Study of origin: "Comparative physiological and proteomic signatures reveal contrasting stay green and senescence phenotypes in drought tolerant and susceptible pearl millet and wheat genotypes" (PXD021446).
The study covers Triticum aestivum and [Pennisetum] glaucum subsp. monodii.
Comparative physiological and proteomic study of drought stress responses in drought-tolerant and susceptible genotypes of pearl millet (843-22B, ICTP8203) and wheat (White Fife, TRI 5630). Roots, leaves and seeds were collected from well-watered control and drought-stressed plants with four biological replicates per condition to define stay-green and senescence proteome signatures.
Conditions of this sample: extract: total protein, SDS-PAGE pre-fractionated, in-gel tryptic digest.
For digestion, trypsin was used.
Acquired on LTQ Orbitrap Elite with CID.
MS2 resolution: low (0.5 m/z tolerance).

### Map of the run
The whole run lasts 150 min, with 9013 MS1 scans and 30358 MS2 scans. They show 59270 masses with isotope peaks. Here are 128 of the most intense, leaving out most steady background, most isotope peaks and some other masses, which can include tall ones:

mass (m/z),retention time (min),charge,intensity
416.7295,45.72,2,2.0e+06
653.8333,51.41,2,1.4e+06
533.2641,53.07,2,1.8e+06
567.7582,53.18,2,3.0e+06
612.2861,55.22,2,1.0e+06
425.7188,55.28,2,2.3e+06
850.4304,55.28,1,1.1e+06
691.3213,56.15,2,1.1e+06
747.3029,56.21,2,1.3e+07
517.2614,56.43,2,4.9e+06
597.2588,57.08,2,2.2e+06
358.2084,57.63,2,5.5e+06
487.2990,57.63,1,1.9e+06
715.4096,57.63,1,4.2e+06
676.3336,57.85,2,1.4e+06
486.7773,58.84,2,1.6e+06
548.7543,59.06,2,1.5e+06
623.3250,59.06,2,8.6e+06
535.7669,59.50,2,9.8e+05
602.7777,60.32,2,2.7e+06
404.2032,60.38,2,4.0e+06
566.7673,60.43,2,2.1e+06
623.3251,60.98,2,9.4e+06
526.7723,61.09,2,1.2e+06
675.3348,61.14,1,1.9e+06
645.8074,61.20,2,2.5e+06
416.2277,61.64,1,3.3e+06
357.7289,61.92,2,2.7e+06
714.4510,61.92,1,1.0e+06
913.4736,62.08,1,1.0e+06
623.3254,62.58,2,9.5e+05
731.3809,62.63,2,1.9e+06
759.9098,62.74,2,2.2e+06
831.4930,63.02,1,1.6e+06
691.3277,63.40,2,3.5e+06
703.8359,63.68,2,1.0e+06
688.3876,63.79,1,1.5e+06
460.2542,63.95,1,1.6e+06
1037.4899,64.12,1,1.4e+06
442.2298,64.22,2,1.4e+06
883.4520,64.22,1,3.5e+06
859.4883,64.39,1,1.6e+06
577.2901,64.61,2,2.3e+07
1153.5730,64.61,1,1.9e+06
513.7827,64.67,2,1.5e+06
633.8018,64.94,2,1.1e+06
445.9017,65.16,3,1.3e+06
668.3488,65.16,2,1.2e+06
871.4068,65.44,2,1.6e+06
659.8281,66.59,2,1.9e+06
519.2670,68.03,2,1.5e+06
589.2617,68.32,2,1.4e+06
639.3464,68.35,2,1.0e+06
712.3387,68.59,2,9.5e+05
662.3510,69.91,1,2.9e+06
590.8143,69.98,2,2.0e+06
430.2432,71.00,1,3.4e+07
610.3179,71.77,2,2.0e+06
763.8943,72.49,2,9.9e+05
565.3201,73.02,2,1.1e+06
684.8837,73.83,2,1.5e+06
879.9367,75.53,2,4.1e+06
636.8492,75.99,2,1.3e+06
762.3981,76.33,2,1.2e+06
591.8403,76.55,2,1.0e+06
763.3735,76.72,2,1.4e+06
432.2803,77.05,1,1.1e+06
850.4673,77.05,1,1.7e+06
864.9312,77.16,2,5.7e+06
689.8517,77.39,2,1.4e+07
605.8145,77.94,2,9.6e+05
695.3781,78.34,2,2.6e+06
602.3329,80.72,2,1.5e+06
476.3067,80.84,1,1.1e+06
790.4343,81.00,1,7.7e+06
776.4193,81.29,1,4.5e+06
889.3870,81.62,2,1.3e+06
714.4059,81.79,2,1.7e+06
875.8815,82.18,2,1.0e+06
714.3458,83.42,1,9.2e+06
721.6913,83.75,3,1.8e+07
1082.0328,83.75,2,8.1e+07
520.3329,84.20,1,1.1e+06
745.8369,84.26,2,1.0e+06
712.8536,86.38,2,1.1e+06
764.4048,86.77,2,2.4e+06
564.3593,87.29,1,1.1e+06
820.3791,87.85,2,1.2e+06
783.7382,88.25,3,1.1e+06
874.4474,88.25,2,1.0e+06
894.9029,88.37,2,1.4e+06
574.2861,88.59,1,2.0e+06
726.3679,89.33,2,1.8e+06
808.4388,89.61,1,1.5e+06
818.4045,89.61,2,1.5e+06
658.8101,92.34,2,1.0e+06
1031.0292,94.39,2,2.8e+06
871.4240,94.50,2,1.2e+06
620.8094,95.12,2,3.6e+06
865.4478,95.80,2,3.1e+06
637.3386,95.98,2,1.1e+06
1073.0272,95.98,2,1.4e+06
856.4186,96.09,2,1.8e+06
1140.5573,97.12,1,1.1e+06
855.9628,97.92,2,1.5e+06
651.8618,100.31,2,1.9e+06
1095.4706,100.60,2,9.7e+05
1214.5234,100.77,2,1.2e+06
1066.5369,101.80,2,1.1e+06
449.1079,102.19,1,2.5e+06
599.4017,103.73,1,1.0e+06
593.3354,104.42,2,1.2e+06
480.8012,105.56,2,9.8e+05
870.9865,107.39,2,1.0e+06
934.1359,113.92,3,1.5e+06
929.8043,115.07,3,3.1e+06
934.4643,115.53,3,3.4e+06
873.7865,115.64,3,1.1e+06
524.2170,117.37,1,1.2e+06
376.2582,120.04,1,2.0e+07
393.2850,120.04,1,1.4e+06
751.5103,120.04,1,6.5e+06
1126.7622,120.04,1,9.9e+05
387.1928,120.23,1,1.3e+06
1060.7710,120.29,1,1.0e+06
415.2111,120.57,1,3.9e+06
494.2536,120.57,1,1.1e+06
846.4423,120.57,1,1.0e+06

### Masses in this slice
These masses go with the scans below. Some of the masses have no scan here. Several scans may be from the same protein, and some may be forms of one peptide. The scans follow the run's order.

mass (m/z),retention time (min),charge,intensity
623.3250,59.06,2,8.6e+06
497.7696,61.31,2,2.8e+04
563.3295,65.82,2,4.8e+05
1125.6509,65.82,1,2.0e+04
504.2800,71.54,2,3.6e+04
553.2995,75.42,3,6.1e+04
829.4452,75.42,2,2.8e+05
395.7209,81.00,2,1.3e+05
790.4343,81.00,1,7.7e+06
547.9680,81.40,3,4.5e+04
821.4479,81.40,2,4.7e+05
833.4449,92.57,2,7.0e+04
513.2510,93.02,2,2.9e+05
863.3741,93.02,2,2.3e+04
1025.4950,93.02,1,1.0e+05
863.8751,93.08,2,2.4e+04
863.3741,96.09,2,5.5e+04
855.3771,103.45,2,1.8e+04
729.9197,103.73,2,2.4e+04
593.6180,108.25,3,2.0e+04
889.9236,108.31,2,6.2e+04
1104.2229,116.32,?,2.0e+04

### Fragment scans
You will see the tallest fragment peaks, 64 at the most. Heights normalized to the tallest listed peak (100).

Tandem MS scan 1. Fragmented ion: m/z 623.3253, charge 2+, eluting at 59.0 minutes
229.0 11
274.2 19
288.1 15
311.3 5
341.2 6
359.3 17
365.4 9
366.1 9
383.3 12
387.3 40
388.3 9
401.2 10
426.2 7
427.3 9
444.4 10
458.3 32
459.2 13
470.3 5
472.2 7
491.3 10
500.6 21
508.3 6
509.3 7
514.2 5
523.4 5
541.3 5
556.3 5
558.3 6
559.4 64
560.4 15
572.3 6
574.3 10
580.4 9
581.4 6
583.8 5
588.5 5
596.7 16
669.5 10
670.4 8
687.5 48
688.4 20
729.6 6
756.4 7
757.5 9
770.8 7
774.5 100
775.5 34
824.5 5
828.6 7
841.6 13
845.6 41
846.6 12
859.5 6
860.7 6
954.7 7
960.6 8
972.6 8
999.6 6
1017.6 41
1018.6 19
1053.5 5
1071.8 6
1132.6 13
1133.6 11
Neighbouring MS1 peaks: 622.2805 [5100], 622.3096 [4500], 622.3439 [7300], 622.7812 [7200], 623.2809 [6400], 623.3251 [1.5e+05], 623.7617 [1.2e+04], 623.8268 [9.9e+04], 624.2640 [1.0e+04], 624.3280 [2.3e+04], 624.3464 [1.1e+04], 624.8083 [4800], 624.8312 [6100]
Putative IDs:
#1 IDGDASQTAIVR (0.60)
#2 IDGDASQTALVR (0.40)
Mass alone cannot separate the I and L versions.
Source protein: O-methyltransferase ZRP4 (CFC21_090165, A0A9R1LDN0, Triticum aestivum)
Ion assignments (first sequence):
mz,ion
274.2,y2
383.3,b4-H2O
387.3,y3
388.3,y3 13C
401.2,b4
458.3,y4
459.2,y4 13C
472.2,b5
509.3,y10^2
559.4,y5
560.4,y5 13C
669.5,y6-H2O or b7-H2O
687.5,y6
688.4,y6 13C
756.4,y7-H2O
757.5,y7-NH3
774.5,y7
775.5,y7 13C
828.6,y8-NH3
845.6,y8
846.6,y8 13C
859.5,b9
954.7,b10-H2O
960.6,y9
972.6,b10
999.6,y10-H2O
1017.6,y10
1018.6,y10 13C
1053.5,b11-H2O
1132.6,y11
1133.6,y11 13C

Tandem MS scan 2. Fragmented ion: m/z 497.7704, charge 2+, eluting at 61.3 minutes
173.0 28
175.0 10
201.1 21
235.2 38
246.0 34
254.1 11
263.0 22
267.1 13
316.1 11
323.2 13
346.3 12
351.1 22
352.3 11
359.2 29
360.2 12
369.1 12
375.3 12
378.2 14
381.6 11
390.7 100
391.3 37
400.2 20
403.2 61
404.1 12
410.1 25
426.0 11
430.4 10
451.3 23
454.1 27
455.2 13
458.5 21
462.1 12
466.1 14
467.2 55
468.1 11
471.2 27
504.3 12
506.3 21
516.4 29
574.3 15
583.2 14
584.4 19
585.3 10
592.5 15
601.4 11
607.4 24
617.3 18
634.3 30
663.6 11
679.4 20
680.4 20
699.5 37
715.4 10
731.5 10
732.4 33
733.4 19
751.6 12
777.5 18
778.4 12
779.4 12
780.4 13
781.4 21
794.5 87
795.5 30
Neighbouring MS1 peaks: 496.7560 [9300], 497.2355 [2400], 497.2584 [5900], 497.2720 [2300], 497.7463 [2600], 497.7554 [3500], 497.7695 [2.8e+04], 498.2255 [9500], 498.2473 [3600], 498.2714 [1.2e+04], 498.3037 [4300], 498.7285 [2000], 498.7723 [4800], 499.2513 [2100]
Putative IDs:
#1 TVDYLGK(carb)R (0.90)
Source protein: Putative ATP synthase protein YMF19 (YMF19, P43650, Triticum aestivum)
Ion assignments:
mz,ion
175.0,y1
201.1,b2
316.1,b3
346.3,y2
403.2,y3
404.1,y3 13C
516.4,y4
574.3,b5-H2O
679.4,y5
794.5,y6
795.5,y6 13C

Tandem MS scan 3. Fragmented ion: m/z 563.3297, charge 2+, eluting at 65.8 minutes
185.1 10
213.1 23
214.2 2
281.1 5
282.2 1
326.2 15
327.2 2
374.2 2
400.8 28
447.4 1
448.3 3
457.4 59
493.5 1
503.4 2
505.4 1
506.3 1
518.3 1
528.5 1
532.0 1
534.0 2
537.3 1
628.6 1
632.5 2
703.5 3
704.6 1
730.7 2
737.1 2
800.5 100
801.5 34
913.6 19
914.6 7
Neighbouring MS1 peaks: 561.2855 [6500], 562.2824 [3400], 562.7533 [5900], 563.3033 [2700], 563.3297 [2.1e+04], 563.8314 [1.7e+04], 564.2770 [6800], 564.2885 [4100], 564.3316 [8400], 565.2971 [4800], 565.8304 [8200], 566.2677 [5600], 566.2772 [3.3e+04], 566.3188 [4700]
Putative IDs:
#1 VLLPAEEGAVK (0.99)
Source protein: O-methyltransferase ZRP4 (CFC21_090165, A0A9R1LDN0, Triticum aestivum)
Ion assignments:
mz,ion
185.1,a2
213.1,b2
326.2,b3
400.8,y8^2
448.3,y9-H2O^2
457.4,y9^2
632.5,y6
703.5,y7
704.6,y7 13C
800.5,y8
801.5,y8 13C
913.6,y9
914.6,y9 13C

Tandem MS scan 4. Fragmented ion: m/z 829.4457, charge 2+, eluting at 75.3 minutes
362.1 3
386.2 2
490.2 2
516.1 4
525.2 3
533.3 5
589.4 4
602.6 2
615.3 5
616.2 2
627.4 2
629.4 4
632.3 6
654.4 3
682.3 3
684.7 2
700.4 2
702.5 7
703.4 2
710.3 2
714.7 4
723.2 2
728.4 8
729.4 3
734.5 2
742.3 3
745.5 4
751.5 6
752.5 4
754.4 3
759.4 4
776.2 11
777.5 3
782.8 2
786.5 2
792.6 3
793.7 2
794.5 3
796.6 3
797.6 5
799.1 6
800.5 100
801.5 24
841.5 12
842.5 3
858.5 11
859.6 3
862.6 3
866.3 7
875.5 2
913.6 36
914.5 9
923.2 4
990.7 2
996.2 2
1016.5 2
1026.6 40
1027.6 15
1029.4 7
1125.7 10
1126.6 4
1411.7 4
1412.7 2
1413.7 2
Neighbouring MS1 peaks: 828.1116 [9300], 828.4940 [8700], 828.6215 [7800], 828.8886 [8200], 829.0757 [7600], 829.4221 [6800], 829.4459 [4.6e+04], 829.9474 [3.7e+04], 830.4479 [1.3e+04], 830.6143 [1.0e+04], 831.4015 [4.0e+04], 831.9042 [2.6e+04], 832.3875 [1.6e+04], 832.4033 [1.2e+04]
Compared with scan 3, the neutral mass is about 532.23 Da heavier. The peaks in common include scan 3's y8 and y9. Shifted by that mass: scan 3's b2 to 745.5 (b6 here), b3 to 858.5 (b7 here).
Putative IDs:
#1 VM(ox)DK(carb)VLLPAEEGAVK (0.80)
#2 (carb)-VM(ox)DKVLLPAEEGAVK (0.05)
The peaks do not settle the modification site.
Source protein: O-methyltransferase ZRP4 (CFC21_090165, A0A9R1LDN0, Triticum aestivum)
Ion assignments (first sequence):
mz,ion
362.1,b3
533.3,b4
728.4,b6-NH3
729.4,b6-NH3 13C
745.5,b6
800.5,y8
801.5,y8 13C
841.5,b7-NH3
842.5,b7-NH3 13C
858.5,b7
859.6,b7 13C
913.6,y9
914.5,y9 13C
1026.6,y10
1027.6,y10 13C
1125.7,y11
1126.6,y11 13C
1411.7,y13

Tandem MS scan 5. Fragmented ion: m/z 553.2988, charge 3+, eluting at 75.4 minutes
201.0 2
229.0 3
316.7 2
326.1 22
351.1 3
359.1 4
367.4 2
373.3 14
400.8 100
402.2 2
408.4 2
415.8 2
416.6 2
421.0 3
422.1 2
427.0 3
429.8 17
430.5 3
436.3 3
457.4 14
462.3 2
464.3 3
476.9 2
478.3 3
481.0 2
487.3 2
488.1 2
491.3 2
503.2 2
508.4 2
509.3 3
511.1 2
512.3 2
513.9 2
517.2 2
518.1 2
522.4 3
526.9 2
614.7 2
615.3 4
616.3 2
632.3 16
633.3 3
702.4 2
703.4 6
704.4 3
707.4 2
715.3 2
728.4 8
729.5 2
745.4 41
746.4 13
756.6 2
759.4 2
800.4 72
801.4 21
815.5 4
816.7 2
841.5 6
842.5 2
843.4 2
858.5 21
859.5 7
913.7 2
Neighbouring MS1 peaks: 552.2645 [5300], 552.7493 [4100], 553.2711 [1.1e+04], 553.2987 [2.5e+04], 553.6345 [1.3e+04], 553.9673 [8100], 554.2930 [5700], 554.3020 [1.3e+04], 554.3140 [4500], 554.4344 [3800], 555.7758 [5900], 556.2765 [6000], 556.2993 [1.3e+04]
Against scan 3, the neutral mass is about 532.23 Da heavier. Shared peaks include scan 3's y7, y8, y8^2 and y9^2. Shifted by that mass: that scan's b2 to 745.4 (b6 here), b3 to 858.5 (b7 here).
Putative IDs:
#1 VM(ox)DK(carb)VLLPAEEGAVK (0.80)
#2 (carb)-VM(ox)DKVLLPAEEGAVK (0.05)
The peaks do not settle the modification site.
Source protein: O-methyltransferase ZRP4 (CFC21_090165, A0A9R1LDN0, Triticum aestivum)
Ion assignments (first sequence):
mz,ion
373.3,b6^2
400.8,y8^2
429.8,b7^2
457.4,y9^2
478.3,b8^2
503.2,y5
632.3,y6 or b5
703.4,y7
704.4,y7 13C
728.4,b6-NH3
729.5,b6-NH3 13C
745.4,b6
746.4,b6 13C
756.6,b14^2
800.4,y8
801.4,y8 13C
841.5,b7-NH3
842.5,b7-NH3 13C
858.5,b7
859.5,b7 13C

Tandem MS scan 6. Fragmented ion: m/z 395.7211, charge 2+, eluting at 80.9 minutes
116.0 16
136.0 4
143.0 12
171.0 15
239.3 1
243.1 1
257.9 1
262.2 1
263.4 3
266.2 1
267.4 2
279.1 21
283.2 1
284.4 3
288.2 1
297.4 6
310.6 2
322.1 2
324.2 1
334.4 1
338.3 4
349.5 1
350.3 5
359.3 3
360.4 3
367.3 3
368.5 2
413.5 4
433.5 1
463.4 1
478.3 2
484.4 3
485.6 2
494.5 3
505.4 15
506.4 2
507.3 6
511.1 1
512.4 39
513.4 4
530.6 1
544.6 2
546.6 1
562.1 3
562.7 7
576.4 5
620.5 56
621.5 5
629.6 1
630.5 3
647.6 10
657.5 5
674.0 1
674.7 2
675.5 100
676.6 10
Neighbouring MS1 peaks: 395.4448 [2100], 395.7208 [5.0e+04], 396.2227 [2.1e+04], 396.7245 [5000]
Putative IDs:
#1 AVIEVYP (0.99)
Source protein: O-methyltransferase ZRP4 (CFC21_090165, A0A9R1LDN0, Triticum aestivum)
Ion assignments:
mz,ion
116.0,y1
136.0,imm(Y)
143.0,a2
171.0,b2
279.1,y2
284.4,b3
413.5,b4
484.4,a5
494.5,b5-H2O
507.3,y4
512.4,b5
513.4,b5 13C
620.5,y5
621.5,y5 13C
647.6,a6
657.5,b6-H2O
675.5,b6
676.6,b6 13C

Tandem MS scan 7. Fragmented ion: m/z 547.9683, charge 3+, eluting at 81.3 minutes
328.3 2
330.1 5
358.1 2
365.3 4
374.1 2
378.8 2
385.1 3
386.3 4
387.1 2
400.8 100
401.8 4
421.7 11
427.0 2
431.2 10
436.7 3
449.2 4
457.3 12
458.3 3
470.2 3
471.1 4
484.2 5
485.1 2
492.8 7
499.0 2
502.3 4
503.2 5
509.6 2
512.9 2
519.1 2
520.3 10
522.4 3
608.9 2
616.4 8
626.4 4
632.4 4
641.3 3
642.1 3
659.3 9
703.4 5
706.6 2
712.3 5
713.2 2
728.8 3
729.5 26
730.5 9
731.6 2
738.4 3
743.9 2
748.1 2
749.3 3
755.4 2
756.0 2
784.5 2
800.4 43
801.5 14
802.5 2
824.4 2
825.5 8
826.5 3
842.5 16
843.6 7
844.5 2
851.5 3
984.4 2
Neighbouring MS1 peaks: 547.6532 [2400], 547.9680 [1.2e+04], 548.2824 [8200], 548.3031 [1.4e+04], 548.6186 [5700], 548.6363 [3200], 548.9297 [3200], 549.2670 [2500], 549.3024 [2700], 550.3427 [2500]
Relative to scan 3, this peptide measures about 516.24 Da heavier. Shared peaks include that scan's y6, y7, y8, y8^2 and y9^2. Shifted by that mass: that scan's b2 to 729.5 (b6 here), b3 to 842.5 (b7 here).
Putative IDs:
#1 VMDK(carb)VLLPAEEGAVK (0.85)
Source protein: O-methyltransferase ZRP4 (CFC21_090165, A0A9R1LDN0, Triticum aestivum)
Ion assignments:
mz,ion
400.8,y8^2
421.7,b7^2
457.3,y9^2
616.4,b5
632.4,y6
703.4,y7
706.6,y13^2
729.5,b6
730.5,b6 13C
800.4,y8
801.5,y8 13C
825.5,b7-NH3
826.5,b7-NH3 13C
842.5,b7
843.6,b7 13C

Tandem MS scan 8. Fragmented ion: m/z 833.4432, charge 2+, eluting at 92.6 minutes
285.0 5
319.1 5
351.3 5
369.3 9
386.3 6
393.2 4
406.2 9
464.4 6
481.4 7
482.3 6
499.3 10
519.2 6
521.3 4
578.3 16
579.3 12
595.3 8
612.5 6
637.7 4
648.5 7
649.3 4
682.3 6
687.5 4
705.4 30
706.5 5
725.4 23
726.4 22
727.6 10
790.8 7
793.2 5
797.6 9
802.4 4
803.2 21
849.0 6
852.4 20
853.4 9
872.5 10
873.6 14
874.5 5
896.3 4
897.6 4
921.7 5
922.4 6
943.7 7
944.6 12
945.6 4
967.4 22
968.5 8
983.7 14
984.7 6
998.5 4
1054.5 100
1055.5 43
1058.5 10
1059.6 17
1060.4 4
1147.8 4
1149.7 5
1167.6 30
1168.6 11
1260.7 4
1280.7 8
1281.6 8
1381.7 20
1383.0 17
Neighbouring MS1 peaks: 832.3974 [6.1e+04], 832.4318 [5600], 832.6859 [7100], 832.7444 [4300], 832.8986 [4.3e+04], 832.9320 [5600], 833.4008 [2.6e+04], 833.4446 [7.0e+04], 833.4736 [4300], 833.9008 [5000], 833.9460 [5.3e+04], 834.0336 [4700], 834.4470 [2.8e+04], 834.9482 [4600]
Putative IDs:
#1 K(carb)ITLISDFGEISGSR (0.50)
#2 (carb)-KITLISDFGEISGSR (0.40)
The peaks do not settle the modification site.
Source protein: Putative ATP synthase protein YMF19 (YMF19, P43650, Triticum aestivum)
Ion assignments (first sequence):
mz,ion
319.1,y3
369.3,b3-NH3
386.3,b3
406.2,y4
481.4,b4-H2O
499.3,b4
519.2,y5
595.3,b5-NH3
612.5,b5
648.5,y6
687.5,y7-H2O
705.4,y7
706.5,y7 13C
852.4,y8
853.4,y8 13C
944.6,b8-NH3
945.6,b8-NH3 13C
967.4,y9
968.5,y9 13C
1054.5,y10
1055.5,y10 13C
1149.7,y11-H2O
1167.6,y11
1168.6,y11 13C
1260.7,b11
1280.7,y12
1281.6,y12 13C
1381.7,y13

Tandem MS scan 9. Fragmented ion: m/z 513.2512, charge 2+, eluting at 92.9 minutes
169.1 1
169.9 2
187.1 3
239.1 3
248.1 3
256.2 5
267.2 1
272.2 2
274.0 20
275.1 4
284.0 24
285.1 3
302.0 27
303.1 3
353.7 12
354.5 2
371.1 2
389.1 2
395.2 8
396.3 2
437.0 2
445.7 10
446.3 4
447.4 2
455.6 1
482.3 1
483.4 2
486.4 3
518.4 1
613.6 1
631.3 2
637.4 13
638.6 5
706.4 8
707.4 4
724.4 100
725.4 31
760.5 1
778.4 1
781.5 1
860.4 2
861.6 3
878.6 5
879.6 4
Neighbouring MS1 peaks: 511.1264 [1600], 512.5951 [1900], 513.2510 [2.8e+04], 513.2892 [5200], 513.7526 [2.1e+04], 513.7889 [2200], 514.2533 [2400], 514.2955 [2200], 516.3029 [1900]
Putative IDs:
#1 DWSEIFTK (0.99)
Source protein: O-methyltransferase ZRP4 (CFC21_090165, A0A9R1LDN0, Triticum aestivum)
Ion assignments:
mz,ion
248.1,y2
274.0,a2
284.0,b2-H2O
302.0,b2
353.7,y6-H2O^2
389.1,b3
395.2,y3
396.3,y3 13C
631.3,b5
637.4,y5
638.6,y5 13C
706.4,y6-H2O
724.4,y6
725.4,y6 13C

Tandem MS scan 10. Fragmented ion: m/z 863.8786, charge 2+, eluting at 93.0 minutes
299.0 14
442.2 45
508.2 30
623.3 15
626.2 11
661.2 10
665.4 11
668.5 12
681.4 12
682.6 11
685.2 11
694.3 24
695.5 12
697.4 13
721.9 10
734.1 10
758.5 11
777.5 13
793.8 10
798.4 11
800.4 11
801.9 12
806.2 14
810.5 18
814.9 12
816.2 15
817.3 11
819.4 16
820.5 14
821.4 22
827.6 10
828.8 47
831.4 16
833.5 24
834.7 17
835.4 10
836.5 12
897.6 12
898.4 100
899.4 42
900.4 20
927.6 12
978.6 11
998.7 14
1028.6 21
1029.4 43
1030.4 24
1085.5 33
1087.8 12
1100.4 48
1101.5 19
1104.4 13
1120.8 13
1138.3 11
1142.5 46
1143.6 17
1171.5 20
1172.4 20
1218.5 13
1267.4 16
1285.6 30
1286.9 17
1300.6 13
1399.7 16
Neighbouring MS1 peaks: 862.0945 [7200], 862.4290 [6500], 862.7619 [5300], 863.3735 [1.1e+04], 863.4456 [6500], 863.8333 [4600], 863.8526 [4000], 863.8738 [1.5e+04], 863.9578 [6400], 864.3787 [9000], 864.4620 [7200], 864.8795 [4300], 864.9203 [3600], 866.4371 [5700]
Putative IDs:
#1 YYVEAAMGM(ox)ADWFR as its M+1 isotope (0.99)
Source protein: O-methyltransferase ZRP4 (CFC21_090165, A0A9R1LDN0, Triticum aestivum)
Ion assignments:
mz,ion
508.2,y3
623.3,y4
626.2,b5
694.3,y5
695.5,y5 13C
697.4,b6
800.4,a7
898.4,y7
899.4,y7 13C
1029.4,y8
1030.4,y8 13C
1100.4,y9
1101.5,y9 13C
1171.5,y10
1218.5,b11
1300.6,y11
1399.7,y12

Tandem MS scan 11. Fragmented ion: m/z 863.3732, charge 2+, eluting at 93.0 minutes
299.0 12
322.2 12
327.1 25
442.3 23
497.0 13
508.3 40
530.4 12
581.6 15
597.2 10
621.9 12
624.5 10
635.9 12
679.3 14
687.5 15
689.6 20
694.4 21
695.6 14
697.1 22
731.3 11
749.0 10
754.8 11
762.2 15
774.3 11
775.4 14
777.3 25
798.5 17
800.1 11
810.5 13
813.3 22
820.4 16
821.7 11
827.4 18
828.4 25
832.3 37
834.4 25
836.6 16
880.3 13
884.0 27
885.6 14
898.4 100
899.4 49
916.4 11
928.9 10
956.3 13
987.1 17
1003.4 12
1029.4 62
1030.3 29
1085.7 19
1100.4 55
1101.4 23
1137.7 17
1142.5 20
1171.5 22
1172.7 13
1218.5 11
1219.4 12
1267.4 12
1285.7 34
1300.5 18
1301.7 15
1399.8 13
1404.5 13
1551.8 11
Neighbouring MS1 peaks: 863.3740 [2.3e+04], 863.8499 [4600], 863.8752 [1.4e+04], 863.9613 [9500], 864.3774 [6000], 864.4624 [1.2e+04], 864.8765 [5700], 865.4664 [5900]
Putative IDs:
#1 YYVEAAMGM(ox)ADWFR (0.99)
Source protein: O-methyltransferase ZRP4 (CFC21_090165, A0A9R1LDN0, Triticum aestivum)
Ion assignments:
mz,ion
322.2,y2
327.1,b2
508.3,y3
679.3,b6-H2O
694.4,y5
828.4,b7
880.3,y7-H2O
898.4,y7
899.4,y7 13C
1029.4,y8
1030.3,y8 13C
1100.4,y9
1101.4,y9 13C
1171.5,y10
1172.7,y10 13C
1218.5,b11
1300.5,y11
1404.5,b12

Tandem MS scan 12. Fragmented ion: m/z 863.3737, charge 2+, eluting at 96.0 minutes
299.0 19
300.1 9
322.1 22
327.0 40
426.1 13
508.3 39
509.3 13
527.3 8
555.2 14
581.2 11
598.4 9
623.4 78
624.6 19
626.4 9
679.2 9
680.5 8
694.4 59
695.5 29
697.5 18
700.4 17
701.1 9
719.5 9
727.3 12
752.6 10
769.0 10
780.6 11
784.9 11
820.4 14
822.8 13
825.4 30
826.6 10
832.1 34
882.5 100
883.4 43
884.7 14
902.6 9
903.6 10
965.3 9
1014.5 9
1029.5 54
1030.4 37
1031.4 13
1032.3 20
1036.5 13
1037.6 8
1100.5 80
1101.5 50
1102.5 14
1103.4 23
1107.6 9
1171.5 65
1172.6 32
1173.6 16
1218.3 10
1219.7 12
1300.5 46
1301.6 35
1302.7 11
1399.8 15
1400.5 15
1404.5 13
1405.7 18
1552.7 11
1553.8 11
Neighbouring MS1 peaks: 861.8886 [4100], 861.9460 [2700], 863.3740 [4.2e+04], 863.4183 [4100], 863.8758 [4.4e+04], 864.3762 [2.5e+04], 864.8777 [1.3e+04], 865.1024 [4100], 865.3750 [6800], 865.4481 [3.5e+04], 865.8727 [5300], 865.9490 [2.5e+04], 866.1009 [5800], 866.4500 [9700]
Same precursor as scan 11, but 3 min later. A modification may sit on another residue here, which would move the fragments between the two sites. Recurring here: that scan's b12, y2, y3, y5, y8, y9, y10 and y11.
Putative IDs:
#1 YYVEAAM(ox)GMADWFR (0.99)
Source protein: O-methyltransferase ZRP4 (CFC21_090165, A0A9R1LDN0, Triticum aestivum)
Ion assignments:
mz,ion
299.0,a2
322.1,y2
327.0,b2
426.1,b3
508.3,y3
509.3,y3 13C
527.3,a4
555.2,b4
598.4,a5
623.4,y4
624.6,y4 13C
626.4,b5
679.2,b6-H2O
694.4,y5
695.5,y5 13C
697.5,b6
700.4,y12^2
825.4,y6
826.6,y6 13C
882.5,y7
883.4,y7 13C
1014.5,b9-H2O
1029.5,y8
1030.4,y8 13C
1032.3,b9
1100.5,y9
1101.5,y9 13C
1103.4,b10
1171.5,y10
1172.6,y10 13C
1218.3,b11
1300.5,y11
1301.6,y11 13C
1399.8,y12
1404.5,b12

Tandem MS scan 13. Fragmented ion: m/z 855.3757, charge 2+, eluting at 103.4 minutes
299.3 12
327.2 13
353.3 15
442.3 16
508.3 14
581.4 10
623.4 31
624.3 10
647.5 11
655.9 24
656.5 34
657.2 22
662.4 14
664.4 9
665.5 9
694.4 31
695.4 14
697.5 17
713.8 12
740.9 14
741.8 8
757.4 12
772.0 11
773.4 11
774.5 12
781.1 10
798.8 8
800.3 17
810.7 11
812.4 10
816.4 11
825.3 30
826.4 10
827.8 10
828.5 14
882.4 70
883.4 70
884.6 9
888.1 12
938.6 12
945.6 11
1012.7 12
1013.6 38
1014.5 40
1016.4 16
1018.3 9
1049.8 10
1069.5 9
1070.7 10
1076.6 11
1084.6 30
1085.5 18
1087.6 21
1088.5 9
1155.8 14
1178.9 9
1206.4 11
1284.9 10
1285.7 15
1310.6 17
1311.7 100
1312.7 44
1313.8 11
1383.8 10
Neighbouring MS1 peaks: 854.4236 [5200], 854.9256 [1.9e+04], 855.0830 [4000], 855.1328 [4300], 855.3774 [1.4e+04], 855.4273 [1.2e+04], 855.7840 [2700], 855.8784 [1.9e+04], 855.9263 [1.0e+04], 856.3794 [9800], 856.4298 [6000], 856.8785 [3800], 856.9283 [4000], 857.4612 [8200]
Compared with scan 11, this peptide measures about 15.99 Da lighter. Recurring here: scan 11's b2, b7, y3 and y5. Shifted by that mass: that scan's y7 to 882.4, y8 to 1013.6, y9 to 1084.6, y10 to 1155.8.
Putative IDs:
#1 YYVEAAMGMADWFR (0.99)
Source protein: O-methyltransferase ZRP4 (CFC21_090165, A0A9R1LDN0, Triticum aestivum)
Ion assignments:
mz,ion
299.3,a2
327.2,b2
508.3,y3
623.4,y4
624.3,y4 13C
694.4,y5
695.4,y5 13C
697.5,b6
825.3,y6
826.4,y6 13C
828.5,b7
882.4,y7
1013.6,y8
1016.4,b9
1069.5,b10-H2O
1084.6,y9
1085.5,y9 13C
1087.6,b10
1088.5,b10 13C
1155.8,y10
1383.8,y12

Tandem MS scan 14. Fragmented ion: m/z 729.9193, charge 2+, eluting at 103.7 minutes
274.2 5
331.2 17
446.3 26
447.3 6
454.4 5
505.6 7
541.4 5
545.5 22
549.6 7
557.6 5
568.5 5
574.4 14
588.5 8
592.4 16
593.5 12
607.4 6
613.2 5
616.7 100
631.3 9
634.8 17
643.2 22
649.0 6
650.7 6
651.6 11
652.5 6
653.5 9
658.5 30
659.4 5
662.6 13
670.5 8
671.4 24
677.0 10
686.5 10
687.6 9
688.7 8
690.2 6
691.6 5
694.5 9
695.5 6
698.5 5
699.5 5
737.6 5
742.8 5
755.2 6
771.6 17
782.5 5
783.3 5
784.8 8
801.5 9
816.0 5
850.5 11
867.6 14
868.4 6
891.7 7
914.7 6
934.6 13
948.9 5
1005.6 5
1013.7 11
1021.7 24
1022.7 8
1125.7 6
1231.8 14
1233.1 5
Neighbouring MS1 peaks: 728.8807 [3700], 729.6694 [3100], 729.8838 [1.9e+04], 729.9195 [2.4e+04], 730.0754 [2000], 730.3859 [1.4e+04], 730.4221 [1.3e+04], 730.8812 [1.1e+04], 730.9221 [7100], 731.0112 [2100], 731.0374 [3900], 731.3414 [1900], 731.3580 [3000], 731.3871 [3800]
Putative IDs:
#1 LNPLSYLLVDGVR (0.99)
Source protein: O-methyltransferase ZRP4 (CFC21_090165, A0A9R1LDN0, Triticum aestivum)
Ion assignments:
mz,ion
274.2,y2
331.2,y3
446.3,y4
447.3,y4 13C
545.5,y5
616.7,y11^2
658.5,y6
659.4,y6 13C
670.5,b6-H2O
671.4,b6-NH3
771.6,y7
801.5,b7
914.7,b8
934.6,y8
1013.7,b9
1021.7,y9
1022.7,y9 13C
1231.8,y11

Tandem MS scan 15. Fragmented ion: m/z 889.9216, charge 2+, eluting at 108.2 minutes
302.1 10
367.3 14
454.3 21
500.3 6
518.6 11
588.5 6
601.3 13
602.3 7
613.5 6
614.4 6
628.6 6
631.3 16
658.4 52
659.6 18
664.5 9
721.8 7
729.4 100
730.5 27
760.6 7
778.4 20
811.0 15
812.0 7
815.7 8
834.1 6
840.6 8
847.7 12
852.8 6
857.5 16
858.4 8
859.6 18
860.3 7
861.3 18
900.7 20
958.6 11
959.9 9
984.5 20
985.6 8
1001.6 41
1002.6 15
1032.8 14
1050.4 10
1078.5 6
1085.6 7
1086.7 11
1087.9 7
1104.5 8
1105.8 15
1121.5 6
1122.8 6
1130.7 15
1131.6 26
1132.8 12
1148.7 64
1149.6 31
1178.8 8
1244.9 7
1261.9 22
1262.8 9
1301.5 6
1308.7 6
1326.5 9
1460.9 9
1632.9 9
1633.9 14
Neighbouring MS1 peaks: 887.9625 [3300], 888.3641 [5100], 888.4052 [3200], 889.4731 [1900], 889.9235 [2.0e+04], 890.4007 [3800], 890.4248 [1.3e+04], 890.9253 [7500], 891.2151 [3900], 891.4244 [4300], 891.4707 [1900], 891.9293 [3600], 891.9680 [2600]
Against scan 9, the neutral mass is about 753.34 Da heavier. Shared peaks include that scan's b2 and b5. Shifted by that mass: scan 9's y2 to 1001.6 (y9 here), y3 to 1148.7 (y10 here).
Putative IDs:
#1 DWSEIFTK(carb)AGFSGYK (0.90)
Source protein: O-methyltransferase ZRP4 (CFC21_090165, A0A9R1LDN0, Triticum aestivum)
Ion assignments:
mz,ion
302.1,b2
367.3,y3
454.3,y4
500.3,b4-H2O
601.3,y5
613.5,b5-H2O
614.4,b5-NH3
631.3,b5
658.4,y6
729.4,y7
730.5,y7 13C
760.6,b6-H2O
778.4,b6
900.7,y8
984.5,y9-NH3
985.6,y9-NH3 13C
1001.6,y9
1002.6,y9 13C
1050.4,b8
1104.5,b9-NH3
1121.5,b9
1130.7,y10-H2O
1131.6,y10-NH3
1132.8,y10-NH3 13C
1148.7,y10
1149.6,y10 13C
1178.8,b10
1244.9,y11-NH3
1261.9,y11
1262.8,y11 13C
1308.7,b11-NH3
1460.9,y13-NH3
1632.9,b14

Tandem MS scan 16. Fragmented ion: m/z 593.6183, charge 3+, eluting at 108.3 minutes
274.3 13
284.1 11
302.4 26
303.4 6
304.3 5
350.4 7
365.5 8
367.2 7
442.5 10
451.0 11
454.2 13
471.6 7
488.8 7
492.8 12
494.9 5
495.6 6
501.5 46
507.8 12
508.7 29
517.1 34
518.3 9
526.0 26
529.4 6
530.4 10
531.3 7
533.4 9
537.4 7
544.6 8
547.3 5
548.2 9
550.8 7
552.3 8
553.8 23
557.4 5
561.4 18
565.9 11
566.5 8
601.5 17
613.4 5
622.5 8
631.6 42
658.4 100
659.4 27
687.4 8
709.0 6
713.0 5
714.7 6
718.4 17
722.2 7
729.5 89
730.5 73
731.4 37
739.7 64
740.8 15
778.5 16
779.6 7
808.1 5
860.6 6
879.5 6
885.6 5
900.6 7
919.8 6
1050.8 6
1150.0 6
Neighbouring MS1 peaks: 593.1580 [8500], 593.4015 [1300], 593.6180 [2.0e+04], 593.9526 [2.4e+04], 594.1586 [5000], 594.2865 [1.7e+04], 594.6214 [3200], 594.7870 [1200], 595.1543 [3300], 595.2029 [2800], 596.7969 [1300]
Same neutral mass as scan 15, at another charge and at about the same time. The peaks in common include that scan's b2, b6, y3, y4, y5, y6, y7 and y8.
Putative IDs:
#1 DWSEIFTK(carb)AGFSGYK (0.90)
Source protein: O-methyltransferase ZRP4 (CFC21_090165, A0A9R1LDN0, Triticum aestivum)
Ion assignments:
mz,ion
274.3,a2
284.1,b2-H2O
302.4,b2
350.4,y3-NH3
365.5,y7^2
367.2,y3
451.0,y8^2
454.2,y4
501.5,y9^2
517.1,b8-H2O^2
526.0,b8^2
561.4,b9^2
565.9,y10-H2O^2
601.5,y5
613.4,b5-H2O
622.5,y11-H2O^2
631.6,y11^2
658.4,y6
659.4,y6 13C
729.5,y7
739.7,y13^2
778.5,b6
779.6,b6 13C
879.5,b7
900.6,y8

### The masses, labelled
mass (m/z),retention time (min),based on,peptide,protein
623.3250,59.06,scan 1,IDGDASQTAIVR (I or L uncertain),O-methyltransferase ZRP4 (A0A9R1LDN0)
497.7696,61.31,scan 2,TVDYLGK(carb)R,YMF19
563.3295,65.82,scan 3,VLLPAEEGAVK,O-methyltransferase ZRP4 (A0A9R1LDN0)
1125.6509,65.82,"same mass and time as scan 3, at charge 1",VLLPAEEGAVK,O-methyltransferase ZRP4 (A0A9R1LDN0)
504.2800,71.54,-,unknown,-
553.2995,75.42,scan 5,VM(ox)DK(carb)VLLPAEEGAVK (site uncertain),O-methyltransferase ZRP4 (A0A9R1LDN0)
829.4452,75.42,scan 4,VM(ox)DK(carb)VLLPAEEGAVK (site uncertain),O-methyltransferase ZRP4 (A0A9R1LDN0)
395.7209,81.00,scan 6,AVIEVYP,O-methyltransferase ZRP4 (A0A9R1LDN0)
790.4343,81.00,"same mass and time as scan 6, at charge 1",AVIEVYP,O-methyltransferase ZRP4 (A0A9R1LDN0)
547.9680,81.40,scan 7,VMDK(carb)VLLPAEEGAVK,O-methyltransferase ZRP4 (A0A9R1LDN0)
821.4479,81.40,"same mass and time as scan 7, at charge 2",VMDK(carb)VLLPAEEGAVK,O-methyltransferase ZRP4 (A0A9R1LDN0)
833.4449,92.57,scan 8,K(carb)ITLISDFGEISGSR (site uncertain),YMF19
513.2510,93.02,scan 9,DWSEIFTK,O-methyltransferase ZRP4 (A0A9R1LDN0)
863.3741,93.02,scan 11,YYVEAAMGM(ox)ADWFR,O-methyltransferase ZRP4 (A0A9R1LDN0)
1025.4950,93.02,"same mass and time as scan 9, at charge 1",DWSEIFTK,O-methyltransferase ZRP4 (A0A9R1LDN0)
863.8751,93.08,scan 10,YYVEAAMGM(ox)ADWFR as its M+1 isotope,O-methyltransferase ZRP4 (A0A9R1LDN0)
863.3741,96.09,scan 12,YYVEAAM(ox)GMADWFR,O-methyltransferase ZRP4 (A0A9R1LDN0)
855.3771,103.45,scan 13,YYVEAAMGMADWFR,O-methyltransferase ZRP4 (A0A9R1LDN0)
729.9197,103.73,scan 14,LNPLSYLLVDGVR,O-methyltransferase ZRP4 (A0A9R1LDN0)
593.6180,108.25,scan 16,DWSEIFTK(carb)AGFSGYK,O-methyltransferase ZRP4 (A0A9R1LDN0)
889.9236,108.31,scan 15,DWSEIFTK(carb)AGFSGYK,O-methyltransferase ZRP4 (A0A9R1LDN0)
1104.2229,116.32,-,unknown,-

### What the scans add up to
- Scans 1, 3, 4, 5, 6, 7, 9, 10, 11, 12, 13, 14, 15 and 16: 8 peptides of O-methyltransferase ZRP4 (CFC21_090165, A0A9R1LDN0, Triticum aestivum). These scans cover residues 97-121, 127-140, 235-249, 338-352 and 361-367 of its 367 residues.
- Scans 2 and 8: 2 peptides of Putative ATP synthase protein YMF19 (YMF19, P43650, Triticum aestivum). These scans cover residues 91-98 and 100-114 of its 156 residues.